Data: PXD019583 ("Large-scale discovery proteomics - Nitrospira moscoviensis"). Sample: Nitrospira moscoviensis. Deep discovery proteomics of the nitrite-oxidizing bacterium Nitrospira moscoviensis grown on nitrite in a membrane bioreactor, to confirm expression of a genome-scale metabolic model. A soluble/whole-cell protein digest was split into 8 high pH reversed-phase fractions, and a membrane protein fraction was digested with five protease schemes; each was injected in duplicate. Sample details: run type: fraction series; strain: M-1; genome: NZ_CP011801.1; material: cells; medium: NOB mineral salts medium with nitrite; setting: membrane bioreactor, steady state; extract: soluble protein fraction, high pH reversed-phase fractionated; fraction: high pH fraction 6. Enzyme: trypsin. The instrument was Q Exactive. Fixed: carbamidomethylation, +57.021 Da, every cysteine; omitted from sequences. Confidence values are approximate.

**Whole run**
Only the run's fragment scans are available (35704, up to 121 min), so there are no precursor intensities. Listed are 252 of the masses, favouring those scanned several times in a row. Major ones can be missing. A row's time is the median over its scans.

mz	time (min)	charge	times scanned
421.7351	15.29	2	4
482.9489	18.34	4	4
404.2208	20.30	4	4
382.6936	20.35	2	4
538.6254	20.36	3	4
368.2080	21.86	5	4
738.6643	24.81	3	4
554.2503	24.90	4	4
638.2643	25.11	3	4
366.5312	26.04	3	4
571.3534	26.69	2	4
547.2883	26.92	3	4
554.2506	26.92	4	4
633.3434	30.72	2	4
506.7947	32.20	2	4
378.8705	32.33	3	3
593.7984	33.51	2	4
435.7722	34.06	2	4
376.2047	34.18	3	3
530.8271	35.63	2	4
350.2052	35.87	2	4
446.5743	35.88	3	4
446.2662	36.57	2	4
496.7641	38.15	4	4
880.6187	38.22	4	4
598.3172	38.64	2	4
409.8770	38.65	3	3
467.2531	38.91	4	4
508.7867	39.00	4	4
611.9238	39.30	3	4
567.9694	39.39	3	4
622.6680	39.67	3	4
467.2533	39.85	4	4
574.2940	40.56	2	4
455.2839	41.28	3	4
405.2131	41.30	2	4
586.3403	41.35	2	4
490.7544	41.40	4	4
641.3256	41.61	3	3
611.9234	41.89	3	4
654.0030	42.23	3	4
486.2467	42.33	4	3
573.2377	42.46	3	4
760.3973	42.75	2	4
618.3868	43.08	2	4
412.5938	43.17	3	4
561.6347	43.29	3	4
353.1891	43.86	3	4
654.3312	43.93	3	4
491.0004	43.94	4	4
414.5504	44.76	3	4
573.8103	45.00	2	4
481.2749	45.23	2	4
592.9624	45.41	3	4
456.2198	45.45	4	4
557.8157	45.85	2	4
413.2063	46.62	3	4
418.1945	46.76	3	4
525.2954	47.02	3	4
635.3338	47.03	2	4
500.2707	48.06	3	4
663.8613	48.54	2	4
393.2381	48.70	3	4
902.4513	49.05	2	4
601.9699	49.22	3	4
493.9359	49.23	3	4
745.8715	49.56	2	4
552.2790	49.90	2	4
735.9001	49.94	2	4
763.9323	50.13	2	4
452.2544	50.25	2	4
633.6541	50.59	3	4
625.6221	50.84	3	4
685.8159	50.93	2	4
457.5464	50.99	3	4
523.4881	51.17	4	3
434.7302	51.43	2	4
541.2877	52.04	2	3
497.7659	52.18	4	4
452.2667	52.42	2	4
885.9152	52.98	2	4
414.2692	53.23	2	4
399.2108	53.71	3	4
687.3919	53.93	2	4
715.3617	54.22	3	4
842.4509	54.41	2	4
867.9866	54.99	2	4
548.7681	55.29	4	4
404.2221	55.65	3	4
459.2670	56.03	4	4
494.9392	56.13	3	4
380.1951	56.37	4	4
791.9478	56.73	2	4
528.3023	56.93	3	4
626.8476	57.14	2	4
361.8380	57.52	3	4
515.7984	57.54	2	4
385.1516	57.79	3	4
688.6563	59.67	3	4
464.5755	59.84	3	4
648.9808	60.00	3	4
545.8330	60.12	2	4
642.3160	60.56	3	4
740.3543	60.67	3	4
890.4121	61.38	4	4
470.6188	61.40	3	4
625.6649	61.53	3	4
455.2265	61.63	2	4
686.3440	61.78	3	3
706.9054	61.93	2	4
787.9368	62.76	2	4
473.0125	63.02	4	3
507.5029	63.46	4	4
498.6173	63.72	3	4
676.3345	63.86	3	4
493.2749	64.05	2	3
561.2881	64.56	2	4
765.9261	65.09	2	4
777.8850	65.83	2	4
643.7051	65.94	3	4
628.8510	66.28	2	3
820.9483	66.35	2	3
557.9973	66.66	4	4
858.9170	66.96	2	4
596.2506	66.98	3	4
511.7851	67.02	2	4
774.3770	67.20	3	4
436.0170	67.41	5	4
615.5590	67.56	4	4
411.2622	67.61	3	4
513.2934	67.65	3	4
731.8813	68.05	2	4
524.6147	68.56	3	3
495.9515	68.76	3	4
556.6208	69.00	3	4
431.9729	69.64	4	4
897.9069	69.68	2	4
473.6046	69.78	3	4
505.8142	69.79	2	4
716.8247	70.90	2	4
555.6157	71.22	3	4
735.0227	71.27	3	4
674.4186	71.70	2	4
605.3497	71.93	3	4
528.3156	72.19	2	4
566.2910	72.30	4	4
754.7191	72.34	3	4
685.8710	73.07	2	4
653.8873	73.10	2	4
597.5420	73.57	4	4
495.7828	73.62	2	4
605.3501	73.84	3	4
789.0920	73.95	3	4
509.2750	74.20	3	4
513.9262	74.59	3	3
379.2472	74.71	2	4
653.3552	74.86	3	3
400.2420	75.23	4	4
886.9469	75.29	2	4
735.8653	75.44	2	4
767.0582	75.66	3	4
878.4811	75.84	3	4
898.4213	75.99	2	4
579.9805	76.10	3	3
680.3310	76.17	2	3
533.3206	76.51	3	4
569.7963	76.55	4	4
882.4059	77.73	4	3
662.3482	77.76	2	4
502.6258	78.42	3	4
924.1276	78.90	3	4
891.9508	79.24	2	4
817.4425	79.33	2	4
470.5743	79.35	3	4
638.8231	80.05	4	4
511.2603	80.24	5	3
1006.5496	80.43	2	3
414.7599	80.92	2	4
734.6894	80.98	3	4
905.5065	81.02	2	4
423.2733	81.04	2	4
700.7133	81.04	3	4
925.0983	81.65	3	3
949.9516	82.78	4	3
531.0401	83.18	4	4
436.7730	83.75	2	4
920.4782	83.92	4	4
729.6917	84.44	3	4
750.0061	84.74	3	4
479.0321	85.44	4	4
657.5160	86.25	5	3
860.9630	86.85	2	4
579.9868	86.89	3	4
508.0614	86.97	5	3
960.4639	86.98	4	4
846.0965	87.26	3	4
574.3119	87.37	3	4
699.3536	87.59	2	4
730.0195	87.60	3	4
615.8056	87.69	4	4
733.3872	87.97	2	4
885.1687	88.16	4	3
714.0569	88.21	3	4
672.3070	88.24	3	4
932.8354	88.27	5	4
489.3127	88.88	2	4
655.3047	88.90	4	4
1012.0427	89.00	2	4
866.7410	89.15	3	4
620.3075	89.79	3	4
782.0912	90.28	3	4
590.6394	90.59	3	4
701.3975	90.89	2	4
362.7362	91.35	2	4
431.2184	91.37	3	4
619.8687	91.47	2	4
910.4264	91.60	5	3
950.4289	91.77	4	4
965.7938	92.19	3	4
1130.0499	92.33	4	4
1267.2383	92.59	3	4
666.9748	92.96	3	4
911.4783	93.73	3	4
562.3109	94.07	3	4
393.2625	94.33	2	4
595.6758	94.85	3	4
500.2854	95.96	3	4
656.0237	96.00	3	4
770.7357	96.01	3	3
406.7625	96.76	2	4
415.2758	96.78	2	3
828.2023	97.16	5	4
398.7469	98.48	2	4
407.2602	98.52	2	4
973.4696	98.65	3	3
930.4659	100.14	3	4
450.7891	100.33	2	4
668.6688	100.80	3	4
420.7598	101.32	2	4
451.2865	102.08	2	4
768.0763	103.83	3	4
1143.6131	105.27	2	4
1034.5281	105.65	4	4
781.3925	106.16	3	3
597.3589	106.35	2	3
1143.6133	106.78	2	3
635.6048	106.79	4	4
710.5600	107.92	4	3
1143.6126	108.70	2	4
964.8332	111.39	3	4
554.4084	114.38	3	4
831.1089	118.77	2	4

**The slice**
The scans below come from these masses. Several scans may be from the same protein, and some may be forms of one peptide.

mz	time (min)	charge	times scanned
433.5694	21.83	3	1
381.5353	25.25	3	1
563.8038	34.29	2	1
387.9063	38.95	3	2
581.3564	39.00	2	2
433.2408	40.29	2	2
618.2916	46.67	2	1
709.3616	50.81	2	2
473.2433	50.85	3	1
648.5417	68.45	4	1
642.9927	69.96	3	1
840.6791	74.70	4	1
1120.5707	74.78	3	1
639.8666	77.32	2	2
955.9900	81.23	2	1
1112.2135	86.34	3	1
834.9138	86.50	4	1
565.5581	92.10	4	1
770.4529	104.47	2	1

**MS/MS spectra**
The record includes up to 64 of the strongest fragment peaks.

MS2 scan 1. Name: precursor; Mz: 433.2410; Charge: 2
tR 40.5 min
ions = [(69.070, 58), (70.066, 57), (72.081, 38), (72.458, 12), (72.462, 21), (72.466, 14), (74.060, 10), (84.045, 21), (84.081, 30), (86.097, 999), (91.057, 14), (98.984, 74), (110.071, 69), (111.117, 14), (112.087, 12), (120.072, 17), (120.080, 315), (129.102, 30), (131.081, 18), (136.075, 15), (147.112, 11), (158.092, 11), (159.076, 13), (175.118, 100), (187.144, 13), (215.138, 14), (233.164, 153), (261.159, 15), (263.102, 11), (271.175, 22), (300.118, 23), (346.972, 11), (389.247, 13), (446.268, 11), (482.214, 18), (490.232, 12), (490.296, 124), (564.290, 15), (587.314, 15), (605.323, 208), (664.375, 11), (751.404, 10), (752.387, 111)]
Peak assignments:
74.060,imm T
86.097,imm L/I
112.087,imm R-NH3
120.080,imm F
158.092,y1-NH3
175.118,y1
187.144,int. TL-CO
215.138,int. TL
233.164,a2
261.159,b2
263.102,int. FD
271.175,y2-NH3
389.247,y3
490.296,y4
587.314,y5-H2O
605.323,y5
752.387,y6
Leading candidate: IFDTTLR
P(correct): 85%
Other candidates: LFKDTNK - 10%
More than one peptide fits the precursor and some of the fragments.
From: 2-isopropylmalate synthase (leuA, A0A0K2G8K3)

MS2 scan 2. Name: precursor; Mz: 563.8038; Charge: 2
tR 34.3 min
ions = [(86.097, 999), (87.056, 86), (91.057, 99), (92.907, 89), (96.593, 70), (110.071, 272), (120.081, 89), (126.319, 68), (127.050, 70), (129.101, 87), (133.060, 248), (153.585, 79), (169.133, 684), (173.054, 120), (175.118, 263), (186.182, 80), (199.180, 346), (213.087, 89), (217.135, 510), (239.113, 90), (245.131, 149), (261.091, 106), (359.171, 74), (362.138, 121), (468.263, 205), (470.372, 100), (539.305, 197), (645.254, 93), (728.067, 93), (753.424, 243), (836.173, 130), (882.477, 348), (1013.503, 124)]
Peak assignments:
86.097,imm L/I
110.071,imm H
175.118,y1
217.135,a2
245.131,b2
261.091,int. ME
362.138,int. MET
468.263,y4
539.305,y5
753.424,y7
882.477,y8
1013.503,y9
Leading candidate: LMETLAGVHR
P(correct): 99%
From: Putative Fe-S oxidoreductase (NITMOv2_4340, A0A0K2GIF4)

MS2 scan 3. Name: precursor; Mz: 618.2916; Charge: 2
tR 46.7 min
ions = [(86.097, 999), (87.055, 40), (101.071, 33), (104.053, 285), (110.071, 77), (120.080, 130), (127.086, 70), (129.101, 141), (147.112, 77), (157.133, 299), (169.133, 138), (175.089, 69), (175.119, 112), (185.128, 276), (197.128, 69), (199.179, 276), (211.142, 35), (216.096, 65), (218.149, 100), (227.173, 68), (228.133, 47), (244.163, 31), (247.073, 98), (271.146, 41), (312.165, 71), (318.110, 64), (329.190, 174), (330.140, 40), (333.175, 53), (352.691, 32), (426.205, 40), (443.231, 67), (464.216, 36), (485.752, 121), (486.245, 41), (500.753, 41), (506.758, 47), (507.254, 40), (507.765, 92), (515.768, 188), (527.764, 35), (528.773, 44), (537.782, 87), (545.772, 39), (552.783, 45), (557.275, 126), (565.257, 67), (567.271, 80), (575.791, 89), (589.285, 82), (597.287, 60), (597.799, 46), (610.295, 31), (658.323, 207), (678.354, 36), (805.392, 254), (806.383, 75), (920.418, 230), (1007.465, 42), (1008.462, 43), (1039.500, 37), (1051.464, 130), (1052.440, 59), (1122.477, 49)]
Peak assignments:
86.097,imm L/I
87.055,imm N
104.053,imm M
120.080,imm F
157.133,a2
175.119,y1
185.128,b2
216.096,int. TN
247.073,int. MD
312.165,y3-NH3
318.110,int. AMD
329.190,y3
330.140,int. TNN
426.205,y4-NH3
443.231,y4
557.275,y5
658.323,y6
805.392,y7
920.418,y8
1051.464,y9
1122.477,y10
Leading candidate: LAMDFTNNPGR
P(correct): 99%
From: Putative Fe-S oxidoreductase (NITMOv2_4340, A0A0K2GIF4)

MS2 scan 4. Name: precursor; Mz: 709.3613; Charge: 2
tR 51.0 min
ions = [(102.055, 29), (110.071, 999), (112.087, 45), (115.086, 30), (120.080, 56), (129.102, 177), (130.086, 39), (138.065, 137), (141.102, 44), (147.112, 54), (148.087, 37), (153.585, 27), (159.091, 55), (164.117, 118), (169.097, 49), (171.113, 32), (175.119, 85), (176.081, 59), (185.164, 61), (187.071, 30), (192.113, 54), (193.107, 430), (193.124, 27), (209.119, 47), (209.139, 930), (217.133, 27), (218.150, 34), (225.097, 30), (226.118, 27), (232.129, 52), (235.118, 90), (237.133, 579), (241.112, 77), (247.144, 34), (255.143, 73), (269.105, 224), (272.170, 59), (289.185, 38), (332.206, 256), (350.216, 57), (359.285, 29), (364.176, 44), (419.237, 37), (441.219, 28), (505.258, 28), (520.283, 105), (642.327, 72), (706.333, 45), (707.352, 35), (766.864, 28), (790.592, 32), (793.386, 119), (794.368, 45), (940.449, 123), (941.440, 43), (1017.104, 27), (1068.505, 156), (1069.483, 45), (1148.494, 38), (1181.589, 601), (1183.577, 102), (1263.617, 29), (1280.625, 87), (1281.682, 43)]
Peak assignments:
102.055,imm E
110.071,imm H
112.087,imm R-NH3
120.080,imm F
175.119,y1
187.071,int. GE
209.139,a2
237.133,b2
255.143,y2-NH3
272.170,y2
332.206,b3-H2O
350.216,b3
419.237,y3
520.283,y4
793.386,y7
940.449,y8
1068.505,y9
1181.589,y10
Leading candidate: HVLQFSGETFPR
P(correct): 99%
From: Putative Fe-S oxidoreductase (NITMOv2_4340, A0A0K2GIF4)

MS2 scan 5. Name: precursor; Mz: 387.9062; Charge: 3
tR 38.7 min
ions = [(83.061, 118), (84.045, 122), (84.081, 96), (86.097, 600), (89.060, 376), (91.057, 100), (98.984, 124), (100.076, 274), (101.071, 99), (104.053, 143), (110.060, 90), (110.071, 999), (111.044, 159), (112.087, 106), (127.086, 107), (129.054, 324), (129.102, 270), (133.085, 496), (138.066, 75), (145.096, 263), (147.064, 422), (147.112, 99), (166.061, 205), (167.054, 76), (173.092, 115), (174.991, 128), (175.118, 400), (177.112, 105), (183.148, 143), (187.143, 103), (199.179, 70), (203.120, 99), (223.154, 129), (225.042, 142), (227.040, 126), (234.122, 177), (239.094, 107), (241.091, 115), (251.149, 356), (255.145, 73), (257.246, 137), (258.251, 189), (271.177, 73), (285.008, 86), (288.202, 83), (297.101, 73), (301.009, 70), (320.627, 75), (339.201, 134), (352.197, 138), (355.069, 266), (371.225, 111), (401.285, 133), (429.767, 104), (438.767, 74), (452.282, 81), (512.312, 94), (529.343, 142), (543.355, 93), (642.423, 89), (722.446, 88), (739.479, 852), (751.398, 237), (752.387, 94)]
Peak assignments:
84.045,imm Q-NH3
86.097,imm L/I
101.071,imm Q
110.071,imm H
112.087,imm R-NH3
145.096,a2
173.092,b2
175.118,y1
271.177,y2-NH3
288.202,y2
339.201,int. PIQ
352.197,int. TLH
401.285,y3
452.282,int. PIQI
512.312,y4-NH3
529.343,y4
642.423,y5
722.446,y6-NH3
739.479,y6
Leading candidate: ATLHPIQIIR
P(correct): 99%
From: Putative Fe-S oxidoreductase (NITMOv2_4340, A0A0K2GIF4)

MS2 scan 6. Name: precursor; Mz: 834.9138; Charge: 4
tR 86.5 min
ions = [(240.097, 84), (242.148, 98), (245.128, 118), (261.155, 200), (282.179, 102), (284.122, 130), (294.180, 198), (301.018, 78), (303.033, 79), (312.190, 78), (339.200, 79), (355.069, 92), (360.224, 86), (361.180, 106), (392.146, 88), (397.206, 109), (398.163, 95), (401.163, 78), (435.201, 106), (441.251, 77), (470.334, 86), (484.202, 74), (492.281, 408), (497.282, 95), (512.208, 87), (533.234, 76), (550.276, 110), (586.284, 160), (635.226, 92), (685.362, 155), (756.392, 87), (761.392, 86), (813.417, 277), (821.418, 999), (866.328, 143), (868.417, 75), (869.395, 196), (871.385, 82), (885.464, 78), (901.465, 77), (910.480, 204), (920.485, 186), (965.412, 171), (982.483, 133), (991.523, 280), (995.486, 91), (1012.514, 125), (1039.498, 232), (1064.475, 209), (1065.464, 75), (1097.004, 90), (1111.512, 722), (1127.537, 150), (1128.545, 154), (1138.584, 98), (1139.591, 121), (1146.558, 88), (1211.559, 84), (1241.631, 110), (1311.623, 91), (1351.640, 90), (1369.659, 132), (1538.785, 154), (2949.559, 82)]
Peak assignments:
242.148,int. LAG
261.155,y3
282.179,int. PLA
284.122,int. PAD
339.200,int. PLAG
360.224,y4
397.206,int. PADL
398.163,int. NPAD
497.282,y5
586.284,b5
685.362,y7
756.392,y8
761.392,y16-NH3 2+
813.417,y9
869.395,b8
901.465,y19-H2O 2+
910.480,y19 2+
982.483,b9
995.486,y11-NH3
1012.514,y11
1039.498,y21-NH3 2+
1127.537,y12
1128.545,y12 13C
1351.640,y14-NH3
1538.785,y16
Leading candidate: TIEQNPADLVASDCPLAGLQLDQAGASTHVGGK isolated at M+3
P(correct): 90%
From: Putative Fe-S oxidoreductase (NITMOv2_4340, A0A0K2GIF4)

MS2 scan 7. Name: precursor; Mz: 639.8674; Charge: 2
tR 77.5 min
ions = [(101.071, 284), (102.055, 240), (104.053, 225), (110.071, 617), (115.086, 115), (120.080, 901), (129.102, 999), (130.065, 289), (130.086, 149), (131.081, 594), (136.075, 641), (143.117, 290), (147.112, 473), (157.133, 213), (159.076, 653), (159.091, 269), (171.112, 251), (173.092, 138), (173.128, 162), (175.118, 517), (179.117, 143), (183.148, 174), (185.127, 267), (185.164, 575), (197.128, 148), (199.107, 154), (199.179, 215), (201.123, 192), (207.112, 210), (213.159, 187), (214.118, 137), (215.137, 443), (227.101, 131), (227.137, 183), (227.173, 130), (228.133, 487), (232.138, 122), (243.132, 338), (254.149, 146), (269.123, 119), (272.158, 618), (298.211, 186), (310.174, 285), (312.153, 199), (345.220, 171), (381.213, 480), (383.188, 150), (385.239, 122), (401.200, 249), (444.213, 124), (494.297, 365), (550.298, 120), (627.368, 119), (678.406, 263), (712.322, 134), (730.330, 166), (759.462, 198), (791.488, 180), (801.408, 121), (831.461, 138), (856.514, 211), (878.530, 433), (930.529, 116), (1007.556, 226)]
Peak assignments:
102.055,imm E
129.102,y1-H2O
130.086,y1-NH3
131.081,a2
136.075,imm Y
147.112,y1
159.076,b2
254.149,b3-H2O
272.158,b3
298.211,int. LAI
310.174,y2
381.213,y3
383.188,b4-H2O
385.239,int. SLAI
401.200,b4
494.297,y4
678.406,y6
791.488,y7
878.530,y8
Leading candidate: SALESLAIIAYK
P(correct): 99%
From: Segregation and condensation protein B (scpB, A0A0K2G9Y9)

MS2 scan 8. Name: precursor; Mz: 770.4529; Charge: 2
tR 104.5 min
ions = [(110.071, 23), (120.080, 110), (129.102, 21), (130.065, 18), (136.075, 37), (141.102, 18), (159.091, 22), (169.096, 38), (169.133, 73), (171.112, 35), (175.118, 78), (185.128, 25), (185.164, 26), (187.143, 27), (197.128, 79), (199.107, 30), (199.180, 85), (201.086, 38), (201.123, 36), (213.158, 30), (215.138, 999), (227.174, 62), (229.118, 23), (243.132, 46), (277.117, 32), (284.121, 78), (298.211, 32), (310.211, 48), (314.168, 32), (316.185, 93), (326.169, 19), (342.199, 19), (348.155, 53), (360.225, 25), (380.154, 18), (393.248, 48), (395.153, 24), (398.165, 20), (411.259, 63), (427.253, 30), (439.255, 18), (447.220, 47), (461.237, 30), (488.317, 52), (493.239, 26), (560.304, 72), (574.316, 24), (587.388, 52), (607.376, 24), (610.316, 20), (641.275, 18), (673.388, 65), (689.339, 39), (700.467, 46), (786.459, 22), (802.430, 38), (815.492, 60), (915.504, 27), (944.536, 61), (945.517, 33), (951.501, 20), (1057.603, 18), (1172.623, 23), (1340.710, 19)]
Peak assignments:
120.080,imm F
171.112,int. TP-CO
185.128,int. IA
185.164,int. VL-CO
197.128,y2-H2O
199.107,int. TP
199.180,a2
201.086,int. AE
213.158,int. VL
215.138,y2
227.174,b2
243.132,int. LE
277.117,int. EF
298.211,b3
310.211,int. PVL
314.168,int. IAE
316.185,y3
326.169,int. EPV
342.199,int. VLE
348.155,int. AEF
360.225,int. FVL
411.259,y4-H2O
427.253,b4
439.255,int. VLEP
447.220,int. AEFV
461.237,int. IAEF
574.316,b5
607.376,y6-H2O
673.388,b6
Leading candidate: IIAEFVLEPVLTPV
P(correct): 99%
From: histidine kinase (NITMOv2_0515, A0A0K2G7L0)

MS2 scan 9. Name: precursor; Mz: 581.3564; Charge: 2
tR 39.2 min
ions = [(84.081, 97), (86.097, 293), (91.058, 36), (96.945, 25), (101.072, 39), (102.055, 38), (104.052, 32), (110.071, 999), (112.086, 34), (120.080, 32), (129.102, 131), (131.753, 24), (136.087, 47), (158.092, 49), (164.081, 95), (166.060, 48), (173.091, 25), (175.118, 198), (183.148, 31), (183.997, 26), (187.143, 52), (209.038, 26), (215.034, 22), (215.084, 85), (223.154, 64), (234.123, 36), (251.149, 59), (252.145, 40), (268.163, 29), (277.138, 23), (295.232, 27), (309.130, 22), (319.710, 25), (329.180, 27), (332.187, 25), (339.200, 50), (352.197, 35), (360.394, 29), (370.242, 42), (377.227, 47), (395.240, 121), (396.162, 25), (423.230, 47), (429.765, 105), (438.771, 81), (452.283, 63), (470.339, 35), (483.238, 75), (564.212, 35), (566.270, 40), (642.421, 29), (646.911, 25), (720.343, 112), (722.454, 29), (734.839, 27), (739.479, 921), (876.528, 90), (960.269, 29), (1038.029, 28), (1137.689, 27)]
Same neutral mass as scan 5, in a different charge state and at about the same time. Recurring here: scan 5's b2, y1, y5 and y6.
Peak assignments:
86.097,imm L/I
101.072,imm Q
110.071,imm H
112.086,imm R-NH3
158.092,y1-NH3
173.091,b2
175.118,y1
223.154,int. LH-CO
251.149,int. LH
268.163,b3-H2O
339.200,int. PIQ
352.197,int. TLH
370.242,y6 2+
395.240,a4
423.230,b4
438.771,y7 2+
452.283,int. PIQI
642.421,y5
722.454,y6-NH3
739.479,y6
876.528,y7
Leading candidate: ATLHPIQIIR
P(correct): 98%
From: Putative Fe-S oxidoreductase (NITMOv2_4340, A0A0K2GIF4)

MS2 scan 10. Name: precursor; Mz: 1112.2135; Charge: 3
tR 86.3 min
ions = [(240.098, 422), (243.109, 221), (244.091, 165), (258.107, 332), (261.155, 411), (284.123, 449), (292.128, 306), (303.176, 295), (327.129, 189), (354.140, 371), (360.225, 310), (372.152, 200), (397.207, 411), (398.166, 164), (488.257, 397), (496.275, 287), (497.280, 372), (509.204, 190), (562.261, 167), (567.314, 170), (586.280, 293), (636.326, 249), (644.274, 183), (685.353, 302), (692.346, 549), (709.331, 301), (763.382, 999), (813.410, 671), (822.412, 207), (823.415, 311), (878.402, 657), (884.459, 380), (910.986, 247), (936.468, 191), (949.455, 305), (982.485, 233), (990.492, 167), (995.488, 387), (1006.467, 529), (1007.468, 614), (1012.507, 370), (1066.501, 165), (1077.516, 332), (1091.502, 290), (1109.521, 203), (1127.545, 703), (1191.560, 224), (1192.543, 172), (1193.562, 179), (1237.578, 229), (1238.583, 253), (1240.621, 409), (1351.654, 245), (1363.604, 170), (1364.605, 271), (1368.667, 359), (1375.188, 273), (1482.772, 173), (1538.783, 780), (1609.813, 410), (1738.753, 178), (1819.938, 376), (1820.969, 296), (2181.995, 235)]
Peak assignments:
261.155,y3
284.123,int. PAD
354.140,int. EQN-H2O
360.225,y4
372.152,int. EQN
397.207,int. PADL
398.166,int. NPAD
496.275,int. PADLV
497.280,y5
567.314,int. PADLVA
586.280,b5
685.353,y7
813.410,y9
884.459,y10
982.485,b9
990.492,y20 2+
995.488,y11-NH3
1012.507,y11
1109.521,y12-H2O
1127.545,y12
1240.621,y13
1351.654,y14-NH3
1368.667,y14
1538.783,y16
1609.813,y17
1819.938,y19
Leading candidate: TIEQNPADLVASDCPLAGLQLDQAGASTHVGGK isolated at M+1
P(correct): 99%
From: Putative Fe-S oxidoreductase (NITMOv2_4340, A0A0K2GIF4)

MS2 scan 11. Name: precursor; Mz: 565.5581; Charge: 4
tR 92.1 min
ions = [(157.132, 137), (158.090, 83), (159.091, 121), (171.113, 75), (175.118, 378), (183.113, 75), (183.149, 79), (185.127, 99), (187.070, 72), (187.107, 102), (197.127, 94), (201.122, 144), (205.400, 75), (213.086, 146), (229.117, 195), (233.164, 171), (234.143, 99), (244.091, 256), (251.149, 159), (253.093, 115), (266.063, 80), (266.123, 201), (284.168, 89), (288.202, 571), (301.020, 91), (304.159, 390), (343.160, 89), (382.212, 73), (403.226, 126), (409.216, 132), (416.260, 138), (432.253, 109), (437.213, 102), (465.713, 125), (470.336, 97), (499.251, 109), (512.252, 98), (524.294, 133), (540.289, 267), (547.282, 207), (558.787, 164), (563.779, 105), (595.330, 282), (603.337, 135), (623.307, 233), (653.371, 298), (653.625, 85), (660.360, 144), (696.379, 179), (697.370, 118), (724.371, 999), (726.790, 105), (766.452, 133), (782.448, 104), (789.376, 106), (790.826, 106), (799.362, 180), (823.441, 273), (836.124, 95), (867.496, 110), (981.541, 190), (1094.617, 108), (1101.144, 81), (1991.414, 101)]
Peak assignments:
158.090,y1-NH3
175.118,y1
201.122,int. EV-CO
229.117,int. EV
234.143,b5 2+
244.091,int. DQ
251.149,int. IH
253.093,int. HD
288.202,y2
343.160,int. VDQ
403.226,y3
524.294,b6
540.289,y4
595.330,b7
603.337,y10-NH3 2+
653.371,y5
660.360,y11-H2O 2+
696.379,a8
724.371,b8
766.452,y6
823.441,b9
867.496,y7
981.541,y8
1094.617,y9
Leading candidate: AARPAGAEVVDQLNTLIHDIR
P(correct): 99%
From: histidine kinase (NITMOv2_0515, A0A0K2G7L0)

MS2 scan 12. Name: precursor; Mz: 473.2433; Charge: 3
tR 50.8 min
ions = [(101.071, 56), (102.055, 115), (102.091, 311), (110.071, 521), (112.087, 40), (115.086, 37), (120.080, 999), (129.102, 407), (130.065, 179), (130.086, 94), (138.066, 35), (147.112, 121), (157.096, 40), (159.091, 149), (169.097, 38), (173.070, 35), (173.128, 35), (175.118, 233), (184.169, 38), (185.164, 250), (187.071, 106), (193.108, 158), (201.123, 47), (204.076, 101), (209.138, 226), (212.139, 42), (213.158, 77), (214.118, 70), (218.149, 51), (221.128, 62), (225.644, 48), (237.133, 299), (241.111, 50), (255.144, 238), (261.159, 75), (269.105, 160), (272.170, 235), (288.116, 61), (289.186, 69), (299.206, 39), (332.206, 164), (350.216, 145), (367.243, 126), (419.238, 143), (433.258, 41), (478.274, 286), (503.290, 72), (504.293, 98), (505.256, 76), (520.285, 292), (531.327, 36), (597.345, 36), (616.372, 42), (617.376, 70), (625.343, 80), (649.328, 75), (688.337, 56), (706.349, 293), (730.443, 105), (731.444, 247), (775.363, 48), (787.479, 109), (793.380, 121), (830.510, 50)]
Same neutral mass as scan 4, at another charge and at about the same time. Shared peaks include scan 4's b2, b3, y1, y2, y3, y4 and y7.
Peak assignments:
101.071,imm Q
102.055,imm E
110.071,imm H
112.087,imm R-NH3
120.080,imm F
175.118,y1
185.164,int. VL-CO
187.071,int. GE
209.138,a2
213.158,int. VL
237.133,b2
255.144,y2-NH3
272.170,y2
288.116,int. GET
332.206,b3-H2O
350.216,b3
419.238,y3
478.274,b4
520.285,y4
597.345,a5
625.343,b5
649.328,y5
688.337,y6-H2O
706.349,y6
775.363,y7-H2O
793.380,y7
Leading candidate: HVLQFSGETFPR
P(correct): 99%
From: Putative Fe-S oxidoreductase (NITMOv2_4340, A0A0K2GIF4)

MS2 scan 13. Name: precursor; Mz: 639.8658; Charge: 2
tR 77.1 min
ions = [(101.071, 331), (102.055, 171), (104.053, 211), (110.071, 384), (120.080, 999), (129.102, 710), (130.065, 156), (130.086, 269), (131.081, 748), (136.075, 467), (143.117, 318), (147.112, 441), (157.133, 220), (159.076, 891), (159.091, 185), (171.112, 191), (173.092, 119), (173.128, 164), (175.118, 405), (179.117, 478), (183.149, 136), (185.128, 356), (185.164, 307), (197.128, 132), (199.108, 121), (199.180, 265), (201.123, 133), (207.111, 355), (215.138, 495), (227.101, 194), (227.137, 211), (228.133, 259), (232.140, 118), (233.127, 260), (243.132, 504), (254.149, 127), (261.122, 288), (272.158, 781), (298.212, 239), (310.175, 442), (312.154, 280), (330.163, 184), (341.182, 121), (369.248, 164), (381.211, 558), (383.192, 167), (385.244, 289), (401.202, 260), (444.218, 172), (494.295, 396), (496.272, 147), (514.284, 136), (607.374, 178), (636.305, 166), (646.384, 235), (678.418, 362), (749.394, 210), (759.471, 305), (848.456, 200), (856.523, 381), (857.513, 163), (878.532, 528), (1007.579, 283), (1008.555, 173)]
Same precursor as scan 7 and at about the same time. Recurring here: that scan's b3, b4, y1, y2, y3, y4, y6 and y8.
Peak assignments:
102.055,imm E
129.102,y1-H2O
130.086,y1-NH3
131.081,a2
136.075,imm Y
147.112,y1
159.076,b2
254.149,b3-H2O
272.158,b3
298.212,int. LAI
310.175,y2
312.154,int. LES-H2O
330.163,int. LES
369.248,int. AIIA
381.211,y3
383.192,b4-H2O
385.244,int. SLAI
401.202,b4
494.295,y4
607.374,y5
678.418,y6
878.532,y8
1007.579,y9
Leading candidate: SALESLAIIAYK
P(correct): 99%
From: Segregation and condensation protein B (scpB, A0A0K2G9Y9)

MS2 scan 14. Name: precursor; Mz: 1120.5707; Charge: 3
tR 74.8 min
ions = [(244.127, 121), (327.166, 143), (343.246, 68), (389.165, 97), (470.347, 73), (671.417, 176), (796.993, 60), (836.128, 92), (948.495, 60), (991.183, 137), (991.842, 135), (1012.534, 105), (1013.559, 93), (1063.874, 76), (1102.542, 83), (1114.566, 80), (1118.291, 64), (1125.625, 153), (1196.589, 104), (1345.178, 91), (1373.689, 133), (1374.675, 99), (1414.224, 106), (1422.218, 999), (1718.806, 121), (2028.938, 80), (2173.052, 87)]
Peak assignments:
244.127,int. DK
327.166,b7-H2O 2+
389.165,b4
671.417,y6
1012.534,y9
1102.542,y21 2+
1114.566,prec-H2O 3+
1125.625,y10
1196.589,y23 2+
1345.178,y26 2+
1373.689,y27 2+
1422.218,y28 2+
Leading candidate: ATTDKPGPLSTSPRPTGPPSSSDIPEDLAQALR
P(correct): 60%
Other candidates: none of these - 40%
From: histidine kinase (NITMOv2_0515, A0A0K2G7L0), if the peptide is right

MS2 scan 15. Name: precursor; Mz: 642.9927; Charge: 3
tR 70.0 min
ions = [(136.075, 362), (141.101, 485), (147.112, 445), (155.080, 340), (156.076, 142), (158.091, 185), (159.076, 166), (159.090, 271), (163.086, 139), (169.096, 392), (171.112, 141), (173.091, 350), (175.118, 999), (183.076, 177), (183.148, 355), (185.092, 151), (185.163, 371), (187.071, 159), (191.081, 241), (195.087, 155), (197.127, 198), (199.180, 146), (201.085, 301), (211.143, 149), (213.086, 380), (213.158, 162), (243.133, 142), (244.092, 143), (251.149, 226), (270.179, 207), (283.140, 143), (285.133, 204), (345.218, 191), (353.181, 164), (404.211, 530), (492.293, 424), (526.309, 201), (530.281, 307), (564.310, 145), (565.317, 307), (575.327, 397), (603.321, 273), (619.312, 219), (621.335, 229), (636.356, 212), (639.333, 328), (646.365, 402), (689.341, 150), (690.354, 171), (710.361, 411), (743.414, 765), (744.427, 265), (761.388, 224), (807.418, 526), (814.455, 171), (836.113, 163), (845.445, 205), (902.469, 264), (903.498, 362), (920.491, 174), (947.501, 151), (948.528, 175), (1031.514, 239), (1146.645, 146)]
Peak assignments:
158.091,y1-NH3
173.091,a2
175.118,y1
183.076,b2-H2O
201.085,b2
345.218,y3
353.181,b4-H2O
404.211,y7 2+
492.293,y4
575.327,y5-CH4SO
603.321,b6-H2O
621.335,b6
639.333,y5
646.365,y6-CH4SO
710.361,y6
743.414,y7-CH4SO
807.418,y7
814.455,y8-CH4SO
845.445,b8-H2O
902.469,b9-H2O
920.491,b9
1031.514,b10-H2O
Leading candidate: EAVALHLEGEAPAM(ox)FGLR
P(correct): 99%
From: HicB-like antitoxin of toxin-antitoxin system domain-containing protein (NITMOv2_4787, A0A0K2GJM5)

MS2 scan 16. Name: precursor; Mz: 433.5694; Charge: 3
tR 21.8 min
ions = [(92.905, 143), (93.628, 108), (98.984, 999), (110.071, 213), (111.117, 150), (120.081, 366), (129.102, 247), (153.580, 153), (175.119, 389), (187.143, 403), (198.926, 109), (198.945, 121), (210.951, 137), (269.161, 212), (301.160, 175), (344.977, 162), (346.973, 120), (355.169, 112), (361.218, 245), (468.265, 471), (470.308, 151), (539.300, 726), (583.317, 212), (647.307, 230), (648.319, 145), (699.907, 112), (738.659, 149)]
Compared with scan 2, this peptide measures about 172.09 Da heavier. Shared peaks include that scan's y1, y4 and y5.
Peak assignments:
110.071,imm H
175.119,y1
468.265,y4
539.300,y5
583.317,b5-CH4SO
647.307,b5
Leading candidate: RLM(ox)ETLAGVHR
P(correct): 90%
From: Putative Fe-S oxidoreductase (NITMOv2_4340, A0A0K2GIF4)

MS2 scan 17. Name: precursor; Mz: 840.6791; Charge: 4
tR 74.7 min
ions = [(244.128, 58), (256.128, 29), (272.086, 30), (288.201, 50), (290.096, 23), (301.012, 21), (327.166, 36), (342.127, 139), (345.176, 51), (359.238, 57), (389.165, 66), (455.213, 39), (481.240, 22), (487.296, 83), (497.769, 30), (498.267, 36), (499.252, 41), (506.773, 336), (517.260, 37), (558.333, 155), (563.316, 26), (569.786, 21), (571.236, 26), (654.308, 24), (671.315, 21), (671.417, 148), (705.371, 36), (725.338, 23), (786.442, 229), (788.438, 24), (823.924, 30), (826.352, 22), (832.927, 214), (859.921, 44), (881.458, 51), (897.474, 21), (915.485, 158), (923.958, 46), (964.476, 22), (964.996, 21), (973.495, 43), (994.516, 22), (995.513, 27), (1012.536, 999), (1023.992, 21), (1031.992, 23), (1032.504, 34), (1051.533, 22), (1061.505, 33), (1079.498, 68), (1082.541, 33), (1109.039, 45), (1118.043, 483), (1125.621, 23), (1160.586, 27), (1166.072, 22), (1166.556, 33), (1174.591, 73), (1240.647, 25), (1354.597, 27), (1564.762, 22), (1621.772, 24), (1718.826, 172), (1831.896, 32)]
Peak assignments:
244.128,int. DK
256.128,b3-H2O
272.086,int. SSD-H2O
288.201,y2
290.096,int. SSD
327.166,b7-H2O 2+
342.127,int. PED
345.176,int. TDK
359.238,y3
389.165,b4
455.213,int. DIPE
487.296,y4
497.769,y9-H2O 2+
498.267,y9-H2O 2+ 13C
499.252,b5-H2O
506.773,y9 2+
517.260,b5
558.333,y5
563.316,y10 2+
569.786,b12-H2O 2+
571.236,int. PPSSSD
654.308,b7-NH3
671.417,y6
705.371,b14 2+
786.442,y7
823.924,b17-H2O 2+
832.927,b17 2+
897.474,y8-H2O
915.485,y8
973.495,b20 2+
995.513,y9-NH3
1012.536,y9
1051.533,b11-H2O
1109.039,b23-H2O 2+
1118.043,b23 2+
1125.621,y10
1166.072,b24-NH3 2+
1174.591,b24 2+
1240.647,y11
Leading candidate: ATTDKPGPLSTSPRPTGPPSSSDIPEDLAQALR
P(correct): 99%
From: histidine kinase (NITMOv2_0515, A0A0K2G7L0)

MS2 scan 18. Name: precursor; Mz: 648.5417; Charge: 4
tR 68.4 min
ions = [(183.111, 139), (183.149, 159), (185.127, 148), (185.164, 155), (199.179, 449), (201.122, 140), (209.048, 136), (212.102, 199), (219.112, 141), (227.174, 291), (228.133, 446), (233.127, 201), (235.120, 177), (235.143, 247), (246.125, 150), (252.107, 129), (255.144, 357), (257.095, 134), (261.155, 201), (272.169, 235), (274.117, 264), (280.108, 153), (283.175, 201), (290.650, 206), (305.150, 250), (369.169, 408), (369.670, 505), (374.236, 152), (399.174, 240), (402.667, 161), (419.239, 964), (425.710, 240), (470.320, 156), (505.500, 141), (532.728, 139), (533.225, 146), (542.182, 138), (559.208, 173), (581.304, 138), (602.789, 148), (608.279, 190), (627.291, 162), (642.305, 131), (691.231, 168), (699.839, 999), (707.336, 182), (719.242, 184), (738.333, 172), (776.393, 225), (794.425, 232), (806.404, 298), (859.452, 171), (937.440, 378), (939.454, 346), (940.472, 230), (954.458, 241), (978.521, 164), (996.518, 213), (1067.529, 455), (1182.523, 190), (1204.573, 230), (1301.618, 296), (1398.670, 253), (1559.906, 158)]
Peak assignments:
246.125,a2
255.144,y2-NH3
272.169,y2
274.117,b2
399.174,int. FNH
419.239,y3
559.208,int. CFNH
602.789,y9 2+
642.305,y10-H2O 2+
699.839,y11 2+
776.393,y6
939.454,y7
1067.529,y8
1204.573,y9
1301.618,y10
1398.670,y11
Leading candidate: LCFNHCPYTPPHQYELDFPR
P(correct): 90%
From: Putative Fe-S oxidoreductase (NITMOv2_4340, A0A0K2GIF4)

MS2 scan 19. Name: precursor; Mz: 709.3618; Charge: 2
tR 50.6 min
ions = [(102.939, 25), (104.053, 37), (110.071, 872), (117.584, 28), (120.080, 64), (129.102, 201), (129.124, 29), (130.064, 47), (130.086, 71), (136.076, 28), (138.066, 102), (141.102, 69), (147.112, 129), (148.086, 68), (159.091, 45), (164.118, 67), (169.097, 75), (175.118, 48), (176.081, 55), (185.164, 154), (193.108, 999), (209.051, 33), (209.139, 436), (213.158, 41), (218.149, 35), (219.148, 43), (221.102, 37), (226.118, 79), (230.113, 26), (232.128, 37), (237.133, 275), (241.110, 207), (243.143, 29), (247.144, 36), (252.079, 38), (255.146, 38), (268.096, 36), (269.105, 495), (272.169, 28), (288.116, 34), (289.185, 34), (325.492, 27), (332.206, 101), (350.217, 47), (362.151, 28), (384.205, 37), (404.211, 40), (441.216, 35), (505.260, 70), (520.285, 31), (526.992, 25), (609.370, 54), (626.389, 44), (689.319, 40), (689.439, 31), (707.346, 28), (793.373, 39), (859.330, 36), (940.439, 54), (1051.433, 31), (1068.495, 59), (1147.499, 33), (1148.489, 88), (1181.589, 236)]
Same neutral mass as scan 12, at another charge and at about the same time. The peaks in common include scan 12's b2, b3, y1, y2, y4 and y7.
Peak assignments:
110.071,imm H
120.080,imm F
175.118,y1
209.139,a2
237.133,b2
255.146,y2-NH3
272.169,y2
288.116,int. GET
332.206,b3-H2O
350.217,b3
520.285,y4
689.319,y6-NH3
793.373,y7
940.439,y8
1068.495,y9
1181.589,y10
Leading candidate: HVLQFSGETFPR
P(correct): 99%
From: Putative Fe-S oxidoreductase (NITMOv2_4340, A0A0K2GIF4)

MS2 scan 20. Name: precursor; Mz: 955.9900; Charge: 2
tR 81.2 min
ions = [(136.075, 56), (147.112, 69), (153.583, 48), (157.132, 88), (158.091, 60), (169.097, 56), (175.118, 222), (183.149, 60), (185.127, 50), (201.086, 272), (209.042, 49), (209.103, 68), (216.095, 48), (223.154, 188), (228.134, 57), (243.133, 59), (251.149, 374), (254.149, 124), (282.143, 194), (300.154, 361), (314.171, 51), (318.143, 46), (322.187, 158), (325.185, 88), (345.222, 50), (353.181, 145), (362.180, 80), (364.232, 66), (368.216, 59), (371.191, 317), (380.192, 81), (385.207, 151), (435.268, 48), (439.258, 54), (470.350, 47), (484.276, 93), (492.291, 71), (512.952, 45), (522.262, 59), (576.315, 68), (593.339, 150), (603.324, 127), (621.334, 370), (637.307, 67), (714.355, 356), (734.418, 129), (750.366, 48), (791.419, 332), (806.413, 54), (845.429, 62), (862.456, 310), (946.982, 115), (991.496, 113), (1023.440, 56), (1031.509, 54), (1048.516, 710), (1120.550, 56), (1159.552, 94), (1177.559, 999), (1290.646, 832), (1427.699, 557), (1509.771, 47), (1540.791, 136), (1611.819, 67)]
Against scan 15, this peptide measures about 15.99 Da lighter. Shared peaks include scan 15's b2, b6, y1, y3 and y4. Moved by the same mass: that scan's y7 to 791.419.
Peak assignments:
157.132,int. AL-CO
158.091,y1-NH3
169.097,int. AP
175.118,y1
185.127,int. AL
201.086,b2
223.154,int. LH-CO
243.133,int. LE
251.149,int. LH
282.143,b3-H2O
300.154,b3
322.187,int. ALH
345.222,y3
353.181,b4-H2O
362.180,int. HLE-H2O
364.232,int. LHL
371.191,b4
380.192,int. HLE
435.268,int. ALHL
484.276,b5
492.291,y4
593.339,a6
603.324,b6-H2O
621.334,b6
637.307,y12-NH3 2+
714.355,y13 2+
734.418,b7
791.419,y7
806.413,y15 2+
845.429,y8-NH3
862.456,y8
946.982,prec-H2O 2+
991.496,y9
1031.509,b10-H2O
1048.516,y10
1120.550,b11
1159.552,y11-H2O
1177.559,y11
1290.646,y12
1427.699,y13
1540.791,y14
1611.819,y15
Leading candidate: EAVALHLEGEAPAMFGLR
P(correct): 99%
From: HicB-like antitoxin of toxin-antitoxin system domain-containing protein (NITMOv2_4787, A0A0K2GJM5)

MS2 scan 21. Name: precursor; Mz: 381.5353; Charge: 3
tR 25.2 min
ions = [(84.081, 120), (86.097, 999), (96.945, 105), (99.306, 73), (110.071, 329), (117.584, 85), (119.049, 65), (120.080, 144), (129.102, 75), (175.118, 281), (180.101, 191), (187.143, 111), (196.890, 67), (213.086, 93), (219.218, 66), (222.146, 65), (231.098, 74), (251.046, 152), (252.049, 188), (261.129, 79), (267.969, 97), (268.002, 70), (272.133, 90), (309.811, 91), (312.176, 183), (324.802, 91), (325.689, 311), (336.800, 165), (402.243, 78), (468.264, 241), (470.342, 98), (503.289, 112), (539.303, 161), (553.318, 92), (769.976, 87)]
Relative to scan 2, the neutral mass is about 15.99 Da heavier. Shared peaks include that scan's y1, y4 and y5. Shifted by that mass: that scan's b2 to 261.129.
Peak assignments:
86.097,imm L/I
110.071,imm H
175.118,y1
213.086,int. ET-H2O
231.098,int. ET
261.129,b2
312.176,y2
468.264,y4
539.303,y5
Leading candidate: LM(ox)ETLAGVHR
P(correct): 98%
From: Putative Fe-S oxidoreductase (NITMOv2_4340, A0A0K2GIF4)

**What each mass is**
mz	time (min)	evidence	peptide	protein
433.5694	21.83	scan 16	RLM(ox)ETLAGVHR	Putative Fe-S oxidoreductase (A0A0K2GIF4)
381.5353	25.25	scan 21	LM(ox)ETLAGVHR	Putative Fe-S oxidoreductase (A0A0K2GIF4)
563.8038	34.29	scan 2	LMETLAGVHR	Putative Fe-S oxidoreductase (A0A0K2GIF4)
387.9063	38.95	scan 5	ATLHPIQIIR	Putative Fe-S oxidoreductase (A0A0K2GIF4)
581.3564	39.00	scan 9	ATLHPIQIIR	Putative Fe-S oxidoreductase (A0A0K2GIF4)
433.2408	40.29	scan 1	IFDTTLR	leuA
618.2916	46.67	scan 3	LAMDFTNNPGR	Putative Fe-S oxidoreductase (A0A0K2GIF4)
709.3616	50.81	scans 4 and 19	HVLQFSGETFPR	Putative Fe-S oxidoreductase (A0A0K2GIF4)
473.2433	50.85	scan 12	HVLQFSGETFPR	Putative Fe-S oxidoreductase (A0A0K2GIF4)
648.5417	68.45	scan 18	LCFNHCPYTPPHQYELDFPR	Putative Fe-S oxidoreductase (A0A0K2GIF4)
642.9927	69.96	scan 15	EAVALHLEGEAPAM(ox)FGLR	HicB-like antitoxin of toxin-antitoxin system domain-containing protein (A0A0K2GJM5)
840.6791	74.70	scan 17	ATTDKPGPLSTSPRPTGPPSSSDIPEDLAQALR	histidine kinase (A0A0K2G7L0)
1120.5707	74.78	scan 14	ATTDKPGPLSTSPRPTGPPSSSDIPEDLAQALR (uncertain)	histidine kinase (A0A0K2G7L0), if the peptide is right
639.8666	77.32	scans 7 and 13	SALESLAIIAYK	scpB
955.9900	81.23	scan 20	EAVALHLEGEAPAMFGLR	HicB-like antitoxin of toxin-antitoxin system domain-containing protein (A0A0K2GJM5)
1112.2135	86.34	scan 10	TIEQNPADLVASDCPLAGLQLDQAGASTHVGGK isolated at M+1	Putative Fe-S oxidoreductase (A0A0K2GIF4)
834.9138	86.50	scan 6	TIEQNPADLVASDCPLAGLQLDQAGASTHVGGK isolated at M+3	Putative Fe-S oxidoreductase (A0A0K2GIF4)
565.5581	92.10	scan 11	AARPAGAEVVDQLNTLIHDIR	histidine kinase (A0A0K2G7L0)
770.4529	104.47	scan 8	IIAEFVLEPVLTPV	histidine kinase (A0A0K2G7L0)

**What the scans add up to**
- Scans 2, 3, 4, 5, 6, 9, 10, 12, 16, 18, 19 and 21: 7 peptides of Putative Fe-S oxidoreductase (NITMOv2_4340, A0A0K2GIF4). These scans cover residues 73-92, 142-152, 155-166, 303-313 and 375-417 of its 432 residues.
- Scans 8, 11 and 17: 3 peptides of histidine kinase (NITMOv2_0515, A0A0K2G7L0). These scans cover residues 26-58, 107-127 and 262-275 of its 275 residues. Scan 14 may belong here too.